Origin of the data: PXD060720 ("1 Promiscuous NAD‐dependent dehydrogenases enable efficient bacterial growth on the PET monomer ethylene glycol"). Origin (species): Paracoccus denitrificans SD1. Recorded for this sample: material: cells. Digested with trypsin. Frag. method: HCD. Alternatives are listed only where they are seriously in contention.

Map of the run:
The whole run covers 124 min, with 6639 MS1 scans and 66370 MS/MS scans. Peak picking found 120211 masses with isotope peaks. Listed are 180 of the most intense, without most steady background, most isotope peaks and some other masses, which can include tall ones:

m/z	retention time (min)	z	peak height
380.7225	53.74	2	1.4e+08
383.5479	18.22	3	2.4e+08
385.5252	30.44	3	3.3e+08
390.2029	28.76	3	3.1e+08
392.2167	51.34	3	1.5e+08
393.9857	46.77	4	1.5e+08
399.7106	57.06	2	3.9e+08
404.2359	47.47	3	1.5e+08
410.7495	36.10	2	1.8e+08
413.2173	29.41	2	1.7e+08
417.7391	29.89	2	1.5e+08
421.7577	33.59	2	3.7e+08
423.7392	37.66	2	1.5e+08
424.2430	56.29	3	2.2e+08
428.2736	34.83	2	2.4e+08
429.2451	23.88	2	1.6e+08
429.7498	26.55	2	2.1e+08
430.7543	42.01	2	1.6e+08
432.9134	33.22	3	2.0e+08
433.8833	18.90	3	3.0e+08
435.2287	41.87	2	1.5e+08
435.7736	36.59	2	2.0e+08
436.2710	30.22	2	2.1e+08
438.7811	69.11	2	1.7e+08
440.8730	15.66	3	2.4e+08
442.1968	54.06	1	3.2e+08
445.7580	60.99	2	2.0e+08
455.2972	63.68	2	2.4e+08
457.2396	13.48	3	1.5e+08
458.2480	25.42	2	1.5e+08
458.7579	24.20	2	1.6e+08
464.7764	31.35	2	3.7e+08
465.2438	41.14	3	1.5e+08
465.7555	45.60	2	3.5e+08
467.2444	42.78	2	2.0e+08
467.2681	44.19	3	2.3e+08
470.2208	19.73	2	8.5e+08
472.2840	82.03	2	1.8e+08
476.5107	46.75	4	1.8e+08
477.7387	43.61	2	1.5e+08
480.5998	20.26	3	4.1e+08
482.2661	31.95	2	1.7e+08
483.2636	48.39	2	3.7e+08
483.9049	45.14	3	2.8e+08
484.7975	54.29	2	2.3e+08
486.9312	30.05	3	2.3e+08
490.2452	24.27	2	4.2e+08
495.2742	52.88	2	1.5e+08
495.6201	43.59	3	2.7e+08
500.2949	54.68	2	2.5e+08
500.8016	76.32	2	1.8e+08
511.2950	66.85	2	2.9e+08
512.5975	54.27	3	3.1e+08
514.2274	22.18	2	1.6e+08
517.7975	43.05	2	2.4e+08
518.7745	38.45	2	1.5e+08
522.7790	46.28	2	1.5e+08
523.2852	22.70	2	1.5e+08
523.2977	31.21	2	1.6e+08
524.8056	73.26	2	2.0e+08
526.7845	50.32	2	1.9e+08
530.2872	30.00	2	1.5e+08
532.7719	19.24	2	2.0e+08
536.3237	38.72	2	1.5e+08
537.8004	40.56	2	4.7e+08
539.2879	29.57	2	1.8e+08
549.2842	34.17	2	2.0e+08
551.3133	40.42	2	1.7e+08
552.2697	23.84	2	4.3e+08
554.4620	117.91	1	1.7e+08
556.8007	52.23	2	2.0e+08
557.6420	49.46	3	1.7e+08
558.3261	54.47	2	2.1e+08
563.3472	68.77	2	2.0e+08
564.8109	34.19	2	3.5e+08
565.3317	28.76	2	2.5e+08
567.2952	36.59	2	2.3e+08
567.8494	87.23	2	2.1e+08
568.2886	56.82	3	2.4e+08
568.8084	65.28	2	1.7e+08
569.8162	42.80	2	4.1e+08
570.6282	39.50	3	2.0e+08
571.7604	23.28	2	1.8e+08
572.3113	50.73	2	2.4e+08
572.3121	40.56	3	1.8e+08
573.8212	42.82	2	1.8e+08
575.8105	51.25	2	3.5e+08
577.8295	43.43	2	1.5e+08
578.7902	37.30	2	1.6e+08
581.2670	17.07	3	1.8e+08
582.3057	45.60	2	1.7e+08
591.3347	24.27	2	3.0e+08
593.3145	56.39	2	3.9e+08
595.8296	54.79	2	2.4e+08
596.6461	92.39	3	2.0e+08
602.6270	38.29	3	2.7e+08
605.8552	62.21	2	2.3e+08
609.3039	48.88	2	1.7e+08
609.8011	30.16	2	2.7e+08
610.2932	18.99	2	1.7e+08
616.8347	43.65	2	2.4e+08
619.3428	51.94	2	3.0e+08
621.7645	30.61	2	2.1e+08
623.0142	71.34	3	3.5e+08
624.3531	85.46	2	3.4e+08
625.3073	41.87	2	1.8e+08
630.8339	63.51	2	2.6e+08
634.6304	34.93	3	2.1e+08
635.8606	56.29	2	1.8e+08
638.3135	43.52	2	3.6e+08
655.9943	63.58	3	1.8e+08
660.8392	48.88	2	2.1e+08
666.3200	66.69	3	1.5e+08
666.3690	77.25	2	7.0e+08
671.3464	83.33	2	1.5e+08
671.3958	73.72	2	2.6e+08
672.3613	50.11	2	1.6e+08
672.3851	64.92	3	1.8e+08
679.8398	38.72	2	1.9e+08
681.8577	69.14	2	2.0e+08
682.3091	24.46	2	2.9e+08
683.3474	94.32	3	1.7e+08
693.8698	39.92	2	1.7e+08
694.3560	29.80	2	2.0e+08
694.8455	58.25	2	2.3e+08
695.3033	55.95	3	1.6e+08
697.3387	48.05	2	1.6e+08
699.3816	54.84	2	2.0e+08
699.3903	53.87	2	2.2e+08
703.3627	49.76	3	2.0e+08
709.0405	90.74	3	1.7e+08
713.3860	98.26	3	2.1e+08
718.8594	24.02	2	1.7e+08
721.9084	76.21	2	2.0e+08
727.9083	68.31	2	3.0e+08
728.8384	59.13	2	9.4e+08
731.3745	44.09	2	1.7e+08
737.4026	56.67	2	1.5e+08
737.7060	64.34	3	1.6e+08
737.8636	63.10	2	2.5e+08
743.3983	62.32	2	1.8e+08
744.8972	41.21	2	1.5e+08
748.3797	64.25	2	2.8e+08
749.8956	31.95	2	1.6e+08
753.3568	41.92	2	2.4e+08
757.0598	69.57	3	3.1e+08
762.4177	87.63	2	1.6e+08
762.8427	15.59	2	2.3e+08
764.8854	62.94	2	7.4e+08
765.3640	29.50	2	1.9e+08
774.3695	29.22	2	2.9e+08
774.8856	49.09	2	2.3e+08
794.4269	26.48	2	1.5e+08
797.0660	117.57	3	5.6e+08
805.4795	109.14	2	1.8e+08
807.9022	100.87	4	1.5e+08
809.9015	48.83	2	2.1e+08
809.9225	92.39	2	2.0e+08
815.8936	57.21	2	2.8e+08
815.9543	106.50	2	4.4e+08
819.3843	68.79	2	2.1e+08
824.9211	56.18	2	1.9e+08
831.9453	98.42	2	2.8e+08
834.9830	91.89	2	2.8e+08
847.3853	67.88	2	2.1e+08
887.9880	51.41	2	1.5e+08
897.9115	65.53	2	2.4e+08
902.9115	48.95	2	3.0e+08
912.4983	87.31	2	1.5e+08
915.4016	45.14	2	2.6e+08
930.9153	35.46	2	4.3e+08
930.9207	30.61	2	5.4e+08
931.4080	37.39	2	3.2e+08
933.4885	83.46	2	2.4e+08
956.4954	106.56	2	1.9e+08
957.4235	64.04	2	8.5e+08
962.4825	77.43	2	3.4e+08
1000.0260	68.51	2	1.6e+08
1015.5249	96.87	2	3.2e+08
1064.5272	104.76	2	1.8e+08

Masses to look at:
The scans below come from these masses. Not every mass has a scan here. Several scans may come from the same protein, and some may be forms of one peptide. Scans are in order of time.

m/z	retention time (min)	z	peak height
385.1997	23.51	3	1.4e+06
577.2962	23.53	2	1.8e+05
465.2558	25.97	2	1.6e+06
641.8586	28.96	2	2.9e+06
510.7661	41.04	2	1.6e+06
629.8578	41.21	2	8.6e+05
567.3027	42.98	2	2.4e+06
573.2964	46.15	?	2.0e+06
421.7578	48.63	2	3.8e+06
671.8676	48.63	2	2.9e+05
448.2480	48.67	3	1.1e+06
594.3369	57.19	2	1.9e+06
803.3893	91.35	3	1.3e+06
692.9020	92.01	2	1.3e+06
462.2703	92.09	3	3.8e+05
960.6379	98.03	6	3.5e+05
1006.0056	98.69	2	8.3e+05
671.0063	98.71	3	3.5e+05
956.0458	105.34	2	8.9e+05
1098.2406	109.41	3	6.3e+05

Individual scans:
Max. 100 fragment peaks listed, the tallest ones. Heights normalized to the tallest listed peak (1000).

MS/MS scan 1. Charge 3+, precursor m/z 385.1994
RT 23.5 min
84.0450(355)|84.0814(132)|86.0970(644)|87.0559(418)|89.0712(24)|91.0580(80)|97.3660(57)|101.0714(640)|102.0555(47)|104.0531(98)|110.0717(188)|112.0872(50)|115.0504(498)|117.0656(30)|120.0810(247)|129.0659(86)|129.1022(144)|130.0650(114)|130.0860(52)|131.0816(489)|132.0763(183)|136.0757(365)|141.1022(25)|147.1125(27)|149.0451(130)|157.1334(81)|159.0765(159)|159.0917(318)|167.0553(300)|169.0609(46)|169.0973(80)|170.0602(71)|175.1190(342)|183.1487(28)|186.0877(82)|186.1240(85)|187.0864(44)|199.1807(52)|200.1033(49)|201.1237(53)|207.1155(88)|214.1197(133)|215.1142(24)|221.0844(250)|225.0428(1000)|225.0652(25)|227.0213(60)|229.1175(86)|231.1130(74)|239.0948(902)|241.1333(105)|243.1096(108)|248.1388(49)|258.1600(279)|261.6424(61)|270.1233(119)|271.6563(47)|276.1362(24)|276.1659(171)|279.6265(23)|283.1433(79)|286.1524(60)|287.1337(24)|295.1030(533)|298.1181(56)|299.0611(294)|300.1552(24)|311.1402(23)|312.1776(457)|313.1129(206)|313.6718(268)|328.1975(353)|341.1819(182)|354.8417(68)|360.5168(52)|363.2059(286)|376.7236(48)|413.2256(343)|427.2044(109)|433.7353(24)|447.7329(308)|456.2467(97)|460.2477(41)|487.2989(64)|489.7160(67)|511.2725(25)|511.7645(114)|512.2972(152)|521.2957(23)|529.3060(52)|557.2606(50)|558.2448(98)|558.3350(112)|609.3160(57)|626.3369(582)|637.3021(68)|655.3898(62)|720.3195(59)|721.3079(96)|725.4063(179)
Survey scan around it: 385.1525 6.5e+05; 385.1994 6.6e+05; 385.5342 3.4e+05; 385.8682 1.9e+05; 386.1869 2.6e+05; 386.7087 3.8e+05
Peptide matches:
* GGQWVNVHTR (firm, 99%)
Interpreted peaks: y1 at 175.1190, y2 at 276.1659, y3 at 413.2256, y3(2+) at 207.1155, y4 at 512.2972, y5 at 626.3369, y5(2+) at 313.6718, y6 at 725.4063, y6(2+) at 363.2059, y7(2+) at 456.2467, b2 at 115.0504, b3 at 243.1096, y4-NH3(2+) at 248.1388, y5-NH3 at 609.3160, y7-NH3(2+) at 447.7329, y8-H2O(2+) at 511.2725, y8-NH3(2+) at 511.7645, a2 at 87.0559, a3 at 215.1142, immonium Q-NH3 at 84.0450, immonium Q at 101.0714, immonium H at 110.0717, immonium R-NH3 at 112.0872, immonium W at 159.0917

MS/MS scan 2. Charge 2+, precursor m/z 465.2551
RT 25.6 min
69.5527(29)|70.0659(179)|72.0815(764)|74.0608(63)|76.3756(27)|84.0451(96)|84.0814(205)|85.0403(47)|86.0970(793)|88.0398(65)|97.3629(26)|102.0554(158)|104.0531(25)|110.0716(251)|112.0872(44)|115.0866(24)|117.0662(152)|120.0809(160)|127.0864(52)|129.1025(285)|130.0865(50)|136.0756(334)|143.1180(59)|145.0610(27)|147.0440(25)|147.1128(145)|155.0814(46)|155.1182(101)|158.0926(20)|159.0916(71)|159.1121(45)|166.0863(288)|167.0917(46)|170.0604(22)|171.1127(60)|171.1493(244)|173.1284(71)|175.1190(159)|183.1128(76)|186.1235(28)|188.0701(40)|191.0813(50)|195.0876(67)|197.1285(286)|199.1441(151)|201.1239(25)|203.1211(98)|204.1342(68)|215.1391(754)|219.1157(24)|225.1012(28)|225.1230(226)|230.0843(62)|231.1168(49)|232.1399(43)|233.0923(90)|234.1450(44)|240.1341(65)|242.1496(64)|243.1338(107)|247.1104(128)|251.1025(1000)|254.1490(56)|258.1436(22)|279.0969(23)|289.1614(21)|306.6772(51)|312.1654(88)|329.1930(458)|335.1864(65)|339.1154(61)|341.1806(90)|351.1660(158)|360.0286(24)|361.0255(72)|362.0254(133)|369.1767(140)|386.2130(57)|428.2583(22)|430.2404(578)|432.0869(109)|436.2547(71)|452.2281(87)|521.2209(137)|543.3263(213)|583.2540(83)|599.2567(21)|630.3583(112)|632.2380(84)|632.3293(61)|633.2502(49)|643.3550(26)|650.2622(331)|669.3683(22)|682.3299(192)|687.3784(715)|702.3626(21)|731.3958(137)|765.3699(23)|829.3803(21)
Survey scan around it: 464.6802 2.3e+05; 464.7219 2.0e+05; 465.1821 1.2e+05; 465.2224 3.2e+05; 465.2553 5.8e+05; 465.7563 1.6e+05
Peptide matches:
* ELGSITPGR (firm, 99%)
Interpreted peaks: y1 at 175.1190, y2 at 232.1399, y3 at 329.1930, y4 at 430.2404, y5 at 543.3263, y6 at 630.3583, y7 at 687.3784, b2 at 243.1338, y1-NH3 at 158.0926, y3-NH3 at 312.1654, y6-H2O(2+) at 306.6772, y7-H2O at 669.3683, y7-H2O(2+) at 335.1864, b2-H2O at 225.1230, b4-H2O at 369.1767, a1 at 102.0554, a2 at 215.1391, LGS-H2O internal at 240.1341, LGS internal at 258.1436, immonium P at 70.0659, immonium T at 74.0608, immonium E-H2O at 84.0451, immonium L/I at 86.0970, immonium R-NH3 at 112.0872

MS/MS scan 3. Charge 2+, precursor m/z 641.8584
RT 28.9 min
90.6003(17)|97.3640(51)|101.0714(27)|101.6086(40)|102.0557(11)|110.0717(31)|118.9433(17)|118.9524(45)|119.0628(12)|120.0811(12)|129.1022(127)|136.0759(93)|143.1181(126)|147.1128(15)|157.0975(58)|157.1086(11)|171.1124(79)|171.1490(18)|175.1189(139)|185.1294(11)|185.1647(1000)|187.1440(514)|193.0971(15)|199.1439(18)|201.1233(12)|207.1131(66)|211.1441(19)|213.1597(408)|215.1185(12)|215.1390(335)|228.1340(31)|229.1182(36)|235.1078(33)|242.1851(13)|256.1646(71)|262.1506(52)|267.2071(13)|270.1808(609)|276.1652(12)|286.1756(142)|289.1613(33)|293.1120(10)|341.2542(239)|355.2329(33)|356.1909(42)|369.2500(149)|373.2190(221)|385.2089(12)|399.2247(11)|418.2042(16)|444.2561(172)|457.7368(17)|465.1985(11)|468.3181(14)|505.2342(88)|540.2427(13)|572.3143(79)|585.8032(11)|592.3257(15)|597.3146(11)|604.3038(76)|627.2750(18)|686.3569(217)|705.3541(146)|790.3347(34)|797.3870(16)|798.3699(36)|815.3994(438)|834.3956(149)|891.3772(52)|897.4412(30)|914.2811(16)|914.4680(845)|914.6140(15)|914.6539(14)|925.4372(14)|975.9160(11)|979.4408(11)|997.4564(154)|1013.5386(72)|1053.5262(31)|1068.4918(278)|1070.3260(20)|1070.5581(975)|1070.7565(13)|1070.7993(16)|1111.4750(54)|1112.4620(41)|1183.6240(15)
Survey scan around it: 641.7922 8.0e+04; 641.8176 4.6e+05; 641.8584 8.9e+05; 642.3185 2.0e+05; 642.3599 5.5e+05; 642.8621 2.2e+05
Peptide matches:
* VIGVVENQAPTR (firm, 99%)
Interpreted peaks: y1 at 175.1189, y2 at 276.1652, y3 at 373.2190, y4 at 444.2561, y5 at 572.3143, y6 at 686.3569, y7 at 815.3994, y8 at 914.4680, y8(2+) at 457.7368, y9 at 1013.5386, y10 at 1070.5581, y11(2+) at 592.3257, b2 at 213.1597, b3 at 270.1808, b4 at 369.2500, b5 at 468.3181, y1-H2O at 157.1086, y3-NH3 at 356.1909, y7-H2O at 797.3870, y7-NH3 at 798.3699, y8-NH3 at 897.4412, y10-NH3 at 1053.5262, a2 at 185.1647, a3 at 242.1851, a4 at 341.2542, GV-CO internal at 129.1022, IG-CO internal at 143.1181, GV internal at 157.0975, IG internal at 171.1124, VV-CO internal at 171.1490, VV internal at 199.1439, VE-CO internal at 201.1233, VE internal at 229.1182, GVV internal at 256.1646, GVVE internal at 385.2089, immonium Q at 101.0714, immonium E at 102.0557
Another precursor seems to contribute: TLAYETVSENR, charge 2, m/z 641.82; its peaks: b2 at 215.1390, b3 at 286.1756, y2 at 289.1613, y3 at 418.2042, y4 at 505.2342, y5 at 604.3038, y6 at 705.3541, y7 at 834.3956, y8 at 997.4564, y9 at 1068.4918

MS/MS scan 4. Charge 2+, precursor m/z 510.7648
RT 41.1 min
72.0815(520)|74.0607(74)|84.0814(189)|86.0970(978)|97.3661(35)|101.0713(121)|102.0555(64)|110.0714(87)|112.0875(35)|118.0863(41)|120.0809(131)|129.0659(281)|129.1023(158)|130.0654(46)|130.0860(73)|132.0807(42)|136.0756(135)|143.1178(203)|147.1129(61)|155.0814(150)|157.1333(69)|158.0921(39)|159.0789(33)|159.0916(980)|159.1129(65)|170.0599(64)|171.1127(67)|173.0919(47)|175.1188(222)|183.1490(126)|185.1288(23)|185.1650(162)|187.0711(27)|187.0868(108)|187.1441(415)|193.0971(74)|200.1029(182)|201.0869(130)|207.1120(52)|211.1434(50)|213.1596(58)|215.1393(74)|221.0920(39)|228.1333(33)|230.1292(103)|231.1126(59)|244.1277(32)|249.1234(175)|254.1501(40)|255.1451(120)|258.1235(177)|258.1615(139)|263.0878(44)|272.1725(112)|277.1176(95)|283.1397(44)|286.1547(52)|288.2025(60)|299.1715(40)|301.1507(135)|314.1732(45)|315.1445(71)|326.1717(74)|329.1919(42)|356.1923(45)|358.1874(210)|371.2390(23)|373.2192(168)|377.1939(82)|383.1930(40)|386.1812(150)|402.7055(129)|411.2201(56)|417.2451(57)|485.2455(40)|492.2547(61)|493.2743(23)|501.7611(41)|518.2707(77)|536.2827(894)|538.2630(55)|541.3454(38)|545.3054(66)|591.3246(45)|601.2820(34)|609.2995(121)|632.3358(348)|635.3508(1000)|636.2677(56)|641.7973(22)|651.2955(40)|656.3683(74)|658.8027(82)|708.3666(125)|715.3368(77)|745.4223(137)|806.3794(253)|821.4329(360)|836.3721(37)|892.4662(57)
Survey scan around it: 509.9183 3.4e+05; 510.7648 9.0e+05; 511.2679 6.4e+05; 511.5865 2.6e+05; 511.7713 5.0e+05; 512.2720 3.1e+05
Peptide matches:
* AGAWVYTPR (firm, 99%)
Interpreted peaks: y1 at 175.1188, y2 at 272.1725, y3 at 373.2192, y4 at 536.2827, y5 at 635.3508, y6 at 821.4329, y6(2+) at 411.2201, y7 at 892.4662, b2 at 129.0659, b3 at 200.1029, b4 at 386.1812, b5 at 485.2455, y1-NH3 at 158.0921, y2-NH3 at 255.1451, y3-NH3 at 356.1923, y4-H2O at 518.2707, y6-NH3(2+) at 402.7055, a2 at 101.0713, a4 at 358.1874, p-H2O(2+) at 501.7611, AW-CO internal at 230.1292, AW internal at 258.1235, WV-CO internal at 258.1615, WV internal at 286.1547, GAW internal at 315.1445, immonium V at 72.0815, immonium T at 74.0607, immonium R-NH3 at 112.0875, immonium Y at 136.0756, immonium W at 159.0916
Another precursor seems to contribute: EFISQELR, charge 2, m/z 511.27; its peaks: b2 at 277.1176, y2 at 288.2025, y3 at 417.2451, y4 at 545.3054, y5 at 632.3358, y6 at 745.4223

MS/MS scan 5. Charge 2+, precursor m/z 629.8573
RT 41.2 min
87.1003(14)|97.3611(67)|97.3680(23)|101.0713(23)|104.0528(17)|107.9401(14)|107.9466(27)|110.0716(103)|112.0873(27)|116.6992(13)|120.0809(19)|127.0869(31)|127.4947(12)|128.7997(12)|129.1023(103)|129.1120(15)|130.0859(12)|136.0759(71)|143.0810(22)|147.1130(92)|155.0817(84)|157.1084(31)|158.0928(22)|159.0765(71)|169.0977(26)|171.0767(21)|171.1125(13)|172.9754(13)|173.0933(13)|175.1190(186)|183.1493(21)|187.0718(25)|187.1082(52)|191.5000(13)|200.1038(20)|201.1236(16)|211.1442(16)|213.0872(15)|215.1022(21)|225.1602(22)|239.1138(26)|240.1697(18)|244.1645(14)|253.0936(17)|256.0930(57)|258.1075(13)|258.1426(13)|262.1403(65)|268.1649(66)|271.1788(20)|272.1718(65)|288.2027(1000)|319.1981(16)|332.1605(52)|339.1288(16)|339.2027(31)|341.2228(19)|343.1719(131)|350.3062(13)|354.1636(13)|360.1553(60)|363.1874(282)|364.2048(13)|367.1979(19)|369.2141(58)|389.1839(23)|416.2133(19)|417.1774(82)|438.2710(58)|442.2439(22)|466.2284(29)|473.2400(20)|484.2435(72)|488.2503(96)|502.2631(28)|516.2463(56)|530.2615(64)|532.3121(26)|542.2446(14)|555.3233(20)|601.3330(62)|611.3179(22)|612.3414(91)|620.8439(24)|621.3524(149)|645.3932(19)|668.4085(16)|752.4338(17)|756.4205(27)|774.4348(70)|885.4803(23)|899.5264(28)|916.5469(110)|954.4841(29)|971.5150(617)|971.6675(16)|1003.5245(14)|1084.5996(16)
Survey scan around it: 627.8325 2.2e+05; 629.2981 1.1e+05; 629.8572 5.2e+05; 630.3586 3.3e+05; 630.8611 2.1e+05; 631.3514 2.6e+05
Peptide matches:
* RADVILTSDLR (firm, 99%)
Interpreted peaks: y1 at 175.1190, y2 at 288.2027, y8 at 916.5469, b3 at 343.1719, b4 at 442.2439, b5 at 555.3233, b6 at 668.4085, b9 at 971.5150, b10 at 1084.5996, y1-H2O at 157.1084, y1-NH3 at 158.0928, y2-NH3 at 271.1788, y4-NH3 at 473.2400, y8-NH3 at 899.5264, b7-NH3 at 752.4338, b9-NH3 at 954.4841, a1 at 129.1120, AD-CO internal at 159.0765, AD internal at 187.0718, DV-CO internal at 187.1082, DV internal at 215.1022, immonium R-NH3 at 112.0873

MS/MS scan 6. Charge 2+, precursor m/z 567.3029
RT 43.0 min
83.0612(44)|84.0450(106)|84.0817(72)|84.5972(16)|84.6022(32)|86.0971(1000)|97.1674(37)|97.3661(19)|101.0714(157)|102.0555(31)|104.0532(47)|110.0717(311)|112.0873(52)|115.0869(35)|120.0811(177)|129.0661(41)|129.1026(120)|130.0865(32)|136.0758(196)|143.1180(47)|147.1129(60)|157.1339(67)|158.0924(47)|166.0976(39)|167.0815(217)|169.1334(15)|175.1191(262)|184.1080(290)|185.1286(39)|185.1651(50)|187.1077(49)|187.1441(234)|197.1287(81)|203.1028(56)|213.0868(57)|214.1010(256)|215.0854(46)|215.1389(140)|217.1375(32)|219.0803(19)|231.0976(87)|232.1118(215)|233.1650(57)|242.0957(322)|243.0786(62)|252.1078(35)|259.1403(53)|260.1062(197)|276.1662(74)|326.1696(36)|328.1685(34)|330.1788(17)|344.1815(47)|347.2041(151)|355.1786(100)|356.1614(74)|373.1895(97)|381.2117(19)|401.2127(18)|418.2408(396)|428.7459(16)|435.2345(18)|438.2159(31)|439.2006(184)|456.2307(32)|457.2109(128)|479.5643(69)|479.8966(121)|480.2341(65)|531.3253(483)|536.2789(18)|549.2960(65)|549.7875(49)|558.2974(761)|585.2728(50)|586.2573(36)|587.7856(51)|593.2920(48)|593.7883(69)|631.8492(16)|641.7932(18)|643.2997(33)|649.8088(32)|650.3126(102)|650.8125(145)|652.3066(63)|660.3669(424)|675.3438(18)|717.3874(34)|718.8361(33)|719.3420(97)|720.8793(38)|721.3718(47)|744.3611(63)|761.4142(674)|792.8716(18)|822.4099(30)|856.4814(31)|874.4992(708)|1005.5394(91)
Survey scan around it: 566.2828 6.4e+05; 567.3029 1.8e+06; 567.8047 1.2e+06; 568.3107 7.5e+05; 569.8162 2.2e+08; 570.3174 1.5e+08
Peptide matches:
* QMLTEIAATR (firm, 99%)
Interpreted peaks: y1 at 175.1191, y2 at 276.1662, y3 at 347.2041, y4 at 418.2408, y5 at 531.3253, y6 at 660.3669, y7 at 761.4142, y7(2+) at 381.2117, y8 at 874.4992, y9 at 1005.5394, b2 at 260.1062, b3 at 373.1895, y1-NH3 at 158.0924, y2-NH3 at 259.1403, y3-NH3 at 330.1788, y4-NH3 at 401.2127, y8-H2O at 856.4814, y8-H2O(2+) at 428.7459, b2-H2O at 242.0957, b2-NH3 at 243.0786, b3-H2O at 355.1786, b3-NH3 at 356.1614, b4-H2O at 456.2307, b4-NH3 at 457.2109, b5-H2O at 585.2728, b5-NH3 at 586.2573, a1 at 101.0714, a2 at 232.1118, p-H2O(2+) at 558.2974, IA-CO internal at 157.1339, IA internal at 185.1286, LT-CO internal at 187.1441, LT-H2O internal at 197.1287, TE-CO internal at 203.1028, TE-H2O internal at 213.0868, LT internal at 215.1389, TE internal at 231.0976, LTE-H2O internal at 326.1696, LTE internal at 344.1815, immonium E-H2O at 84.0450, immonium L/I at 86.0971, immonium E at 102.0555, immonium M at 104.0532, immonium R-NH3 at 112.0873

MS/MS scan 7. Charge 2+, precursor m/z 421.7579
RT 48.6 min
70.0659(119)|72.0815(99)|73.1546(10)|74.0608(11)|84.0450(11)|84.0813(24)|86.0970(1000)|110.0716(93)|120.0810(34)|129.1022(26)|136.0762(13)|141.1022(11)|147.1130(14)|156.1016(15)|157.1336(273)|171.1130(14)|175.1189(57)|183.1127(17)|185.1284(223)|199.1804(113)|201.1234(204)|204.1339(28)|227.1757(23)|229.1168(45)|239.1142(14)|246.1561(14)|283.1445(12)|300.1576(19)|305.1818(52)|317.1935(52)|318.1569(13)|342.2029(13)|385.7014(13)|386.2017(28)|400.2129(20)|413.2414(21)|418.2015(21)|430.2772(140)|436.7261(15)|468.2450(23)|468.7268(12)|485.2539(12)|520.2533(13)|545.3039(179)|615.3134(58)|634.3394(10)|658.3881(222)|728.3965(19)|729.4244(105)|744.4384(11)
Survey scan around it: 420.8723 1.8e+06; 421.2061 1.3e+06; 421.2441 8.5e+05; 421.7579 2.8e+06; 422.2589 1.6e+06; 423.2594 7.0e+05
Peptide matches:
* LALDLAAR (firm, 99%)
Interpreted peaks: y1 at 175.1189, y2 at 246.1561, y3 at 317.1935, y4 at 430.2772, y5 at 545.3039, y6 at 658.3881, y7 at 729.4244, b2 at 185.1284, b4 at 413.2414, a2 at 157.1336, LD-CO internal at 201.1234, LD internal at 229.1168, ALD internal at 300.1576, LDL internal at 342.2029, immonium L/I at 86.0970
Another precursor seems to contribute: ILFYTGK, charge 2, m/z 421.24; its peaks: y1 at 147.1130, y2 at 204.1339, b2 at 227.1757, y3 at 305.1818, y4 at 468.2450, y5 at 615.3134, y6 at 728.3965

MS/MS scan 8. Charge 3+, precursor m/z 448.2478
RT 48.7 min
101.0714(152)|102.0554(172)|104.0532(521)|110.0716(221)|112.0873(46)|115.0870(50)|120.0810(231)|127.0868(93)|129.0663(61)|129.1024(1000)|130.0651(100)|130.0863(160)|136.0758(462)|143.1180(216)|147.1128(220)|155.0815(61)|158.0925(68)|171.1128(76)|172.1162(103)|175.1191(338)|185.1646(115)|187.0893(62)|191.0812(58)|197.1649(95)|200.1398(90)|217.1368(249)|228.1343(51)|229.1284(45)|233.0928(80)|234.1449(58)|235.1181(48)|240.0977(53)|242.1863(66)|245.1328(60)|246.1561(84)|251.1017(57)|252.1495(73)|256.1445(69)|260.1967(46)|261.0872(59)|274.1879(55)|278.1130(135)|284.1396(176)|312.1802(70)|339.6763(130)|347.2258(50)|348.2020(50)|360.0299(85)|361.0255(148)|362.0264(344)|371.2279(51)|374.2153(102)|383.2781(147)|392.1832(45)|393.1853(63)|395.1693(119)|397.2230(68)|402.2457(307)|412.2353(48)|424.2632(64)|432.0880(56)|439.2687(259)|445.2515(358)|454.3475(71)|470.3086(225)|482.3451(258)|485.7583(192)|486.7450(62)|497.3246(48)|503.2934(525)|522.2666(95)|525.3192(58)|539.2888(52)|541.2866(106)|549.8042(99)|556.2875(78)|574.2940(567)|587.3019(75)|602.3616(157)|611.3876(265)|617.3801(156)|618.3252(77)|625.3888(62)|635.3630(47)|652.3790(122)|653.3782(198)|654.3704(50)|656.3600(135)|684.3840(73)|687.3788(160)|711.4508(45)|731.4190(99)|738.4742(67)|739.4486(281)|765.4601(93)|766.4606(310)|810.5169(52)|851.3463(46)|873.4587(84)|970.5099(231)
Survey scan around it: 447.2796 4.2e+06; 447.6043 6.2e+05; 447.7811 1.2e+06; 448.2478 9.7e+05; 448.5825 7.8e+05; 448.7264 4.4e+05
Peptide matches:
* MLKPWIEAQAR (firm, 99%)
Interpreted peaks: y1 at 175.1191, y2 at 246.1561, y3 at 374.2153, y4 at 445.2515, y5 at 574.2940, y6 at 687.3788, y7 at 873.4587, y8 at 970.5099, y8(2+) at 485.7583, y9(2+) at 549.8042, b2 at 245.1328, b5 at 656.3600, y1-NH3 at 158.0925, y2-NH3 at 229.1284, y5-H2O at 556.2875, a2 at 217.1368, PWI internal at 397.2230, KPW internal at 412.2353, LKPW internal at 525.3192, immonium Q at 101.0714, immonium E at 102.0554, immonium M at 104.0532, immonium R-NH3 at 112.0873

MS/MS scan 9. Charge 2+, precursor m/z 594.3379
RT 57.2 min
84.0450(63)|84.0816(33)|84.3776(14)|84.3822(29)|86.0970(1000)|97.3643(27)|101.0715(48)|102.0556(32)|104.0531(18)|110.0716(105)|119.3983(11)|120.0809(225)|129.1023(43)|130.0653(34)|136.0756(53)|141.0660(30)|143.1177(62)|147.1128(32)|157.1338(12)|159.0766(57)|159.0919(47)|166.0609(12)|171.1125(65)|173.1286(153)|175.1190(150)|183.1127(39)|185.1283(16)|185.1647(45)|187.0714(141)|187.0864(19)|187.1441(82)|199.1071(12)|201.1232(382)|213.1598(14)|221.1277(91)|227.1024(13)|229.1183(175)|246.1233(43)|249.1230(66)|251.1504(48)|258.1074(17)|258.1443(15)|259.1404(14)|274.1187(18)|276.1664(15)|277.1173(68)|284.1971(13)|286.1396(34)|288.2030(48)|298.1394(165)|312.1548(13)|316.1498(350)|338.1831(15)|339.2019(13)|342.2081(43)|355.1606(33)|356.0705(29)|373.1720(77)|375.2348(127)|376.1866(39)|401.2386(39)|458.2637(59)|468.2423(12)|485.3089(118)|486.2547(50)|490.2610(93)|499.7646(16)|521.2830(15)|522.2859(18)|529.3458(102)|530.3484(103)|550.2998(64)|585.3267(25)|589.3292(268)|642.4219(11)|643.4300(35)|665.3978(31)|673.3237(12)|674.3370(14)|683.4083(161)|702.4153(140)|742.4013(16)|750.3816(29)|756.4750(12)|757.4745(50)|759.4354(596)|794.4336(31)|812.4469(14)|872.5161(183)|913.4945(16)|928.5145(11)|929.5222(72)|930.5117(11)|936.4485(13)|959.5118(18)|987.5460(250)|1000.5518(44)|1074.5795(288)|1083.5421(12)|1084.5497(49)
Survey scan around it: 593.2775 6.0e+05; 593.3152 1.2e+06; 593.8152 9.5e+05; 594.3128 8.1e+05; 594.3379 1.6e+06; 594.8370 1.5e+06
Peptide matches:
* ISDLGIVDVTR (good, 90%)
Interpreted peaks: y1 at 175.1190, y2 at 276.1664, y3 at 375.2348, y4 at 490.2610, y5 at 589.3292, y6 at 702.4153, y7 at 759.4354, y8 at 872.5161, y9 at 987.5460, y10 at 1074.5795, b2 at 201.1232, b3 at 316.1498, b5 at 486.2547, y2-NH3 at 259.1404, y7-NH3 at 742.4013, b2-H2O at 183.1127, b3-H2O at 298.1394, b5-H2O at 468.2423, a2 at 173.1286, a5 at 458.2637, p-H2O(2+) at 585.3267, LG-CO internal at 143.1177, LG internal at 171.1125, IV-CO internal at 185.1647, IV internal at 213.1598, DL internal at 229.1183, LGI internal at 284.1971, DLG internal at 286.1396, SDLG internal at 373.1720, immonium L/I at 86.0970
Another precursor seems to contribute: GEAGDNIGALLR, charge 2, m/z 593.31; its peaks: b2 at 187.0714, b3 at 258.1074, y2 at 288.2030, y5 at 529.3458, y7 at 756.4750, y9 at 928.5145

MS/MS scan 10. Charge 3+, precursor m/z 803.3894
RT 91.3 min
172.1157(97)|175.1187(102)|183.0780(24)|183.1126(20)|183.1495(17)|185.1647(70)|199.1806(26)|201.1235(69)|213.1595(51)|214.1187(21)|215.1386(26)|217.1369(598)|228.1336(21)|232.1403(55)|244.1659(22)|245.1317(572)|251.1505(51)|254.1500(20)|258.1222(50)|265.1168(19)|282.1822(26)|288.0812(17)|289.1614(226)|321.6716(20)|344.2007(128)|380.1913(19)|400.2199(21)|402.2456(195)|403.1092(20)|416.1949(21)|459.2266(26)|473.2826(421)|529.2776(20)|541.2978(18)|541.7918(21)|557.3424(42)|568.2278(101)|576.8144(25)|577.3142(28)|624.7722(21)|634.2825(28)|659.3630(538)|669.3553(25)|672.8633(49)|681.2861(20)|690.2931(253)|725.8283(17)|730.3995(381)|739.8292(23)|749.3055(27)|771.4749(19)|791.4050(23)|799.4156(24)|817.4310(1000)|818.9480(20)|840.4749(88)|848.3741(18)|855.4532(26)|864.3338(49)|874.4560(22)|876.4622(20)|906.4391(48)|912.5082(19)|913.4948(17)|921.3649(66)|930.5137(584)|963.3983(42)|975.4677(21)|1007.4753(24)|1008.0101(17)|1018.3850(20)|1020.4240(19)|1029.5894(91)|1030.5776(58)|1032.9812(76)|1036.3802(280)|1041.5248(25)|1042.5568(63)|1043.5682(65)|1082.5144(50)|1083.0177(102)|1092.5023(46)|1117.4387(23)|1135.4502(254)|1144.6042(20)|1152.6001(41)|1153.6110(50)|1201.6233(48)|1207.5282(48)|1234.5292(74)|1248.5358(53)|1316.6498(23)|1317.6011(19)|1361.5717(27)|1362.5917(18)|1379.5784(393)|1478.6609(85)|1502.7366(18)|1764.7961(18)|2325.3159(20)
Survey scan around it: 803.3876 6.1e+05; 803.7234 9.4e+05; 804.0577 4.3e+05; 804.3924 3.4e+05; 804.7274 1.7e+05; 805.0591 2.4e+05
Peptide matches: unassigned

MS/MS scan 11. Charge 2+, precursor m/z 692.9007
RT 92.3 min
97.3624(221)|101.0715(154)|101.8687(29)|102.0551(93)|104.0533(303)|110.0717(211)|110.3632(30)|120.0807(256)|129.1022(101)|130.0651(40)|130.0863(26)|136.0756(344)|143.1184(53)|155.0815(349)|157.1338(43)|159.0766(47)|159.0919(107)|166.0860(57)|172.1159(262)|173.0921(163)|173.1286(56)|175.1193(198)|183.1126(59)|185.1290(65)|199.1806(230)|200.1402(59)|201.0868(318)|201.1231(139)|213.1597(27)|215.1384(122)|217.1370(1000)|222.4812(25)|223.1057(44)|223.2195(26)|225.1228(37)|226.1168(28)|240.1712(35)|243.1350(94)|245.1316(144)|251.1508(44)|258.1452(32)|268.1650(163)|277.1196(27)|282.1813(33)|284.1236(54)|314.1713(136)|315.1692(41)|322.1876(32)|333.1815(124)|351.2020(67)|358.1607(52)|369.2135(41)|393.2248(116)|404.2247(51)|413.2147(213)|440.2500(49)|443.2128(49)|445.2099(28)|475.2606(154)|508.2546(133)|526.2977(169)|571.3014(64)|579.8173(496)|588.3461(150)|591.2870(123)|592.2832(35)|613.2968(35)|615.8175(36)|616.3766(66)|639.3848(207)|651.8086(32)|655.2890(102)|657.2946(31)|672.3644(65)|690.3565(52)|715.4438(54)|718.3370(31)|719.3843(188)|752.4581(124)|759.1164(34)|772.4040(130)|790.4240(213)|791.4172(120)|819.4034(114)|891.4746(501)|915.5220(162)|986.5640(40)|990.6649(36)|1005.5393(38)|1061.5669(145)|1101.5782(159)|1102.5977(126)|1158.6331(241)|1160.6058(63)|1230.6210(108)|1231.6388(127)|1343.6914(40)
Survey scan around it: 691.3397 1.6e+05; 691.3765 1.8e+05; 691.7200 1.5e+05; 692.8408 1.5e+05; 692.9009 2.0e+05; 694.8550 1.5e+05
Peptide matches:
* ILPGITAMLAASAR (firm, 99%)
Interpreted peaks: y1 at 175.1193, y3 at 333.1815, y4 at 404.2247, y5 at 475.2606, y6 at 588.3461, y7 at 719.3843, y8 at 790.4240, y9 at 891.4746, y11 at 1061.5669, y12 at 1158.6331, y12(2+) at 579.8173, y8-H2O at 772.4040, y12-NH3(2+) at 571.3014, a2 at 199.1806, LPG internal at 268.1650, PGIT internal at 369.2135, PGITA internal at 440.2500, immonium M at 104.0533

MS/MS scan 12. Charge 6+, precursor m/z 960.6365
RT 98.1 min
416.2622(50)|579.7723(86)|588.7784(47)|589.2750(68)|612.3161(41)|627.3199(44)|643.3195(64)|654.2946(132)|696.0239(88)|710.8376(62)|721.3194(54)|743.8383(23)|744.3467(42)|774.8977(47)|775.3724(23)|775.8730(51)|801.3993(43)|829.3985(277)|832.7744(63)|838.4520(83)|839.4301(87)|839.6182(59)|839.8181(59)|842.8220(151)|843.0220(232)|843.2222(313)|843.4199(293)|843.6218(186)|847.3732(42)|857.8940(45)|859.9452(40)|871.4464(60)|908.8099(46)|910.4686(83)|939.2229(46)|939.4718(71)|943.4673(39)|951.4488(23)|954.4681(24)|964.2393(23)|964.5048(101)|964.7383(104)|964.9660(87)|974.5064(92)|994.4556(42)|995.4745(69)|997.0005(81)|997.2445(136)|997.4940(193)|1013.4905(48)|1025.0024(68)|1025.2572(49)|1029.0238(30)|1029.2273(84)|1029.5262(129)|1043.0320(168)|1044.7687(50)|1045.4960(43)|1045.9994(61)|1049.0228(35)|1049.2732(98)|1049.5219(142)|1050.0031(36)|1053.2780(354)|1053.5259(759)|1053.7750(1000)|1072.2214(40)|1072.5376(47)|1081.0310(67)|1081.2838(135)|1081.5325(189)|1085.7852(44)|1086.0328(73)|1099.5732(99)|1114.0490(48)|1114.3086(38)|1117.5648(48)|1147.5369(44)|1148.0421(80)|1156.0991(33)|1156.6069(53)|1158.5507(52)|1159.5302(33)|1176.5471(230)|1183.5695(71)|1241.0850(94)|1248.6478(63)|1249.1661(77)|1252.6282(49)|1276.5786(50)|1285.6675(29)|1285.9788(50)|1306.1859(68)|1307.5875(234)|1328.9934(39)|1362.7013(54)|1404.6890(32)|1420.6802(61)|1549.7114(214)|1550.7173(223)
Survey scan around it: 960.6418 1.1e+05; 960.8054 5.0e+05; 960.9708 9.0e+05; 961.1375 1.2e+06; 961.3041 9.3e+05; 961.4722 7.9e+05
Peptide matches: none found

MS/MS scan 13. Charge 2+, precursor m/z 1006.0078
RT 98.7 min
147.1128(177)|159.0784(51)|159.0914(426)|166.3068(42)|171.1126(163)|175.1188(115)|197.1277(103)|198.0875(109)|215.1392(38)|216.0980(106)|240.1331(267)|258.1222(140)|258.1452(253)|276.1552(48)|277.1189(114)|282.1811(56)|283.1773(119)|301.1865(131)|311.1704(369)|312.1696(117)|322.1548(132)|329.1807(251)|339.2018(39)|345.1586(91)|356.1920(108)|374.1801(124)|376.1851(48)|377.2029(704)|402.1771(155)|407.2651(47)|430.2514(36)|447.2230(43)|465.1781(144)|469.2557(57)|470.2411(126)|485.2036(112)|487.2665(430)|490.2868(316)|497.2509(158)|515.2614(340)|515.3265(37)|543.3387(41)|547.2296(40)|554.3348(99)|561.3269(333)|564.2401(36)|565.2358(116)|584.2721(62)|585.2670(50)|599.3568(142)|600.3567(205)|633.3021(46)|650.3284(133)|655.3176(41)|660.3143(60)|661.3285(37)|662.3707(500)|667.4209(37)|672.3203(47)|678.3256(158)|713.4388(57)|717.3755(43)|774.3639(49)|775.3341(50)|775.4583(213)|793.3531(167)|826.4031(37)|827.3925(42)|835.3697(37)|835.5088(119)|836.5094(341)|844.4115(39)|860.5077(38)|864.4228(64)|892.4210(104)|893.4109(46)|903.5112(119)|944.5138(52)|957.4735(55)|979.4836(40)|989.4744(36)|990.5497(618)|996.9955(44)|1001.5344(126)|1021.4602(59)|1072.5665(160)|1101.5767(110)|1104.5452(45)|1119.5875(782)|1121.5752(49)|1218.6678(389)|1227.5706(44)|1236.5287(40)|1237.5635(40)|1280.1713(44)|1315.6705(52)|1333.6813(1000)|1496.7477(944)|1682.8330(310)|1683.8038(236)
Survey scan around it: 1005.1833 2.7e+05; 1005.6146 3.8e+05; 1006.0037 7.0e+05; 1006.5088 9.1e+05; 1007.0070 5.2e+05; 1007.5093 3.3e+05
Peptide matches:
* LGSAWYDVESQITAITEK (firm, 99%)
Interpreted peaks: y1 at 147.1128, y2 at 276.1552, y3 at 377.2029, y4 at 490.2868, y5 at 561.3269, y6 at 662.3707, y7 at 775.4583, y8 at 903.5112, y9 at 990.5497, y10 at 1119.5875, y11 at 1218.6678, y12 at 1333.6813, y13 at 1496.7477, y14 at 1682.8330, b2 at 171.1126, b3 at 258.1452, b4 at 329.1807, b5 at 515.2614, b6 at 678.3256, b7 at 793.3531, b8 at 892.4210, b9 at 1021.4602, y9-NH3(2+) at 487.2665, y10-H2O at 1101.5767, y12-H2O at 1315.6705, b3-H2O at 240.1331, b4-H2O at 311.1704, b5-H2O at 497.2509, b6-H2O at 660.3143, b7-H2O at 775.3341, a4 at 301.1865, a6 at 650.3284, a8 at 864.4228, p-H2O(2+) at 996.9955, IT-H2O internal at 197.1277, SQ-H2O internal at 198.0875, IT internal at 215.1392, SQ internal at 216.0980, AW internal at 258.1222, SAW internal at 345.1586, GSAW internal at 402.1771, WYD internal at 465.1781, immonium W at 159.0914

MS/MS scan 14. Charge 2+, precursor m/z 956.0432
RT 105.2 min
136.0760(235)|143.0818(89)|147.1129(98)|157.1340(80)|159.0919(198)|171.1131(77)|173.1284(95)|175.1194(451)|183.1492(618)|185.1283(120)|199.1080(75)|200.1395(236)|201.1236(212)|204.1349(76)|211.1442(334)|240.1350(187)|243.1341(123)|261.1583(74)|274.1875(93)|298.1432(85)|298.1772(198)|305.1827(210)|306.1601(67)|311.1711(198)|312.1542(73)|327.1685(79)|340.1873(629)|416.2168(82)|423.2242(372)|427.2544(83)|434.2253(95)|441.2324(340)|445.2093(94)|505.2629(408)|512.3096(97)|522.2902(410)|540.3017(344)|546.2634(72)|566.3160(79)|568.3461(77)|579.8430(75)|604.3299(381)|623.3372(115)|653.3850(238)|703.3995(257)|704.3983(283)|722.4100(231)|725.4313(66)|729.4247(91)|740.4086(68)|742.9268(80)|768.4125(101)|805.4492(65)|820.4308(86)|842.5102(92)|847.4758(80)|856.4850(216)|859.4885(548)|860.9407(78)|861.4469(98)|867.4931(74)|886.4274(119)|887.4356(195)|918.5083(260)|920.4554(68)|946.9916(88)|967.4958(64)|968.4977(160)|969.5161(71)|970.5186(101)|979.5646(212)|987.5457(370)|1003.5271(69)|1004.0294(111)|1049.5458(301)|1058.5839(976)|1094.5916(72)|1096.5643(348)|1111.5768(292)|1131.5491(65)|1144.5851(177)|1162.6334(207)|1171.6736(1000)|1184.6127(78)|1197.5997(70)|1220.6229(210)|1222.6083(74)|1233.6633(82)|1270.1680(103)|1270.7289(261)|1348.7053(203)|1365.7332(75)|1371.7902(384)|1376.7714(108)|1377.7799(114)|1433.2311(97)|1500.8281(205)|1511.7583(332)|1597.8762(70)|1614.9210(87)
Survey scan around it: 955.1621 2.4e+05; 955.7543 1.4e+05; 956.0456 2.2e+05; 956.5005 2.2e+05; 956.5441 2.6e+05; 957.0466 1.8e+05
Peptide matches:
* SLPIETVIAQGVVVAETGK (firm, 99%)
Interpreted peaks: y1 at 147.1129, y2 at 204.1349, y3 at 305.1827, y4 at 434.2253, y5 at 505.2629, y6 at 604.3299, y7 at 703.3995, y9 at 859.4885, y10 at 987.5457, y11 at 1058.5839, y12 at 1171.6736, y13 at 1270.7289, y14 at 1371.7902, y15 at 1500.8281, b2 at 201.1236, b3 at 298.1772, b5 at 540.3017, y4-H2O at 416.2168, y10-NH3 at 970.5186, y17-NH3(2+) at 847.4758, b5-H2O at 522.2902, b6-H2O at 623.3372, b7-H2O at 722.4100, a2 at 173.1284, a5 at 512.3096, PIE internal at 340.1873, PIET internal at 441.2324, PIETVI internal at 653.3850

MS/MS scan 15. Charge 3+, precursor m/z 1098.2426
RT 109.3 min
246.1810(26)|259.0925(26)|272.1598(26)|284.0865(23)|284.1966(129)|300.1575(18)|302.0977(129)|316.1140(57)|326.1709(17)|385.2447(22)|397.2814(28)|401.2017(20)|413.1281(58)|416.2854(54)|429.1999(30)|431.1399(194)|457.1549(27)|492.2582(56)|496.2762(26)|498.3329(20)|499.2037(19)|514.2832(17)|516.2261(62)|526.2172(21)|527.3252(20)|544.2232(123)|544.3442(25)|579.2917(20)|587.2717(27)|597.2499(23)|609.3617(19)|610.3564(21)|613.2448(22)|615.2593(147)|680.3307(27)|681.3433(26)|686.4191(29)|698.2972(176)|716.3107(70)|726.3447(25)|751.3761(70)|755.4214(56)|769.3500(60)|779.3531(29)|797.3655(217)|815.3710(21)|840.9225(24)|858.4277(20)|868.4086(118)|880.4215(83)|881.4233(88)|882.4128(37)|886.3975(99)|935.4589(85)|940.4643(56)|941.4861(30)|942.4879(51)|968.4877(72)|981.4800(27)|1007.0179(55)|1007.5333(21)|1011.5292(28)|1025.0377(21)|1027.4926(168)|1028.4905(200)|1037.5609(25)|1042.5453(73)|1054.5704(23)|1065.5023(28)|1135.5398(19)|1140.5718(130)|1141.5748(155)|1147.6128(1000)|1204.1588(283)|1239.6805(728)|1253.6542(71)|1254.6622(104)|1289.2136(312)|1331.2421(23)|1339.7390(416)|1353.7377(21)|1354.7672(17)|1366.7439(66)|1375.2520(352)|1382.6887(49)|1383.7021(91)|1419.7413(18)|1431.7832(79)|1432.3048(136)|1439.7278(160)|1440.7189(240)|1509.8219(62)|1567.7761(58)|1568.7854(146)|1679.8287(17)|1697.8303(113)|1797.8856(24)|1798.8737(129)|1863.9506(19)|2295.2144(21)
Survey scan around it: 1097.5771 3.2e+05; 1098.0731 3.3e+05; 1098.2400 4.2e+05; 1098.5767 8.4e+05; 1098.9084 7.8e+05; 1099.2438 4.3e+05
Peptide matches:
* DGEELATVALPIAGLMSDRPAAEVAEAAQGIVK (firm, 99%)
Interpreted peaks: y2 at 246.1810, y4 at 416.2854, y5 at 544.3442, y7 at 686.4191, y14 at 1353.7377, y15 at 1509.8219, y15(2+) at 755.4214, y20(2+) at 1007.0179, y21(2+) at 1042.5453, y23(2+) at 1147.6128, y24(2+) at 1204.1588, y25(2+) at 1239.6805, y26(2+) at 1289.2136, y27(2+) at 1339.7390, y28(2+) at 1375.2520, y29(2+) at 1431.7832, b3 at 302.0977, b4 at 431.1399, b5 at 544.2232, b6 at 615.2593, b7 at 716.3107, b8 at 815.3710, y5-NH3 at 527.3252, y28-NH3(2+) at 1366.7439, b3-H2O at 284.0865, b4-H2O at 413.1281, b5-H2O at 526.2172, b6-H2O at 597.2499, b7-H2O at 698.2972, b8-H2O at 797.3655, b9-H2O at 868.4086, b10-H2O at 981.4800, a5 at 516.2261, EE internal at 259.0925, ATV internal at 272.1598, VAL internal at 284.1966, AEV internal at 300.1575, GEE internal at 316.1140, LATV internal at 385.2447, GEEL internal at 429.1999

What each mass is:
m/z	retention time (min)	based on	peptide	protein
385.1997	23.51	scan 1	GGQWVNVHTR	ade
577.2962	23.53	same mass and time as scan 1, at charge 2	GGQWVNVHTR	ade
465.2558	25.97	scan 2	ELGSITPGR	ade
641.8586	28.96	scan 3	VIGVVENQAPTR	ade
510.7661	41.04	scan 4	AGAWVYTPR	Precorrin-3 methyltransferase (A1B529)
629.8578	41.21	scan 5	RADVILTSDLR	ade
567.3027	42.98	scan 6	QMLTEIAATR	ade
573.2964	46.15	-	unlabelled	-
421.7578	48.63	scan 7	LALDLAAR	Precorrin-3 methyltransferase (A1B529)
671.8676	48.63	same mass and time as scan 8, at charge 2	MLKPWIEAQAR	ade
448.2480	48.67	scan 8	MLKPWIEAQAR	ade
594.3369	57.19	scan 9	ISDLGIVDVTR	ade
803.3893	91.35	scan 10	unlabelled	-
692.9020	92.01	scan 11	ILPGITAMLAASAR	Precorrin-3 methyltransferase (A1B529)
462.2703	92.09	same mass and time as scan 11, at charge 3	ILPGITAMLAASAR	Precorrin-3 methyltransferase (A1B529)
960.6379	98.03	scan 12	unlabelled	-
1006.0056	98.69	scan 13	LGSAWYDVESQITAITEK	ade
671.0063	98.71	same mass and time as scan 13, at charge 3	LGSAWYDVESQITAITEK	ade
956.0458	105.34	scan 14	SLPIETVIAQGVVVAETGK	ade
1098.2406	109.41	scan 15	DGEELATVALPIAGLMSDRPAAEVAEAAQGIVK	ade

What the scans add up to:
- Scans 1, 2, 3, 5, 6, 8, 9, 13, 14 and 15: 10 peptides of Adenine deaminase (ade, A1B5X6). These scans cover residues 7-17, 34-43, 199-208, 261-278, 337-375, 417-428, 518-550 and 579-589 of its 597 residues.
- Scans 4, 7 and 11: 3 peptides of Precorrin-3 methyltransferase (Pden_2536, A1B529). These scans cover residues 64-71, 107-120 and 231-239 of its 242 residues.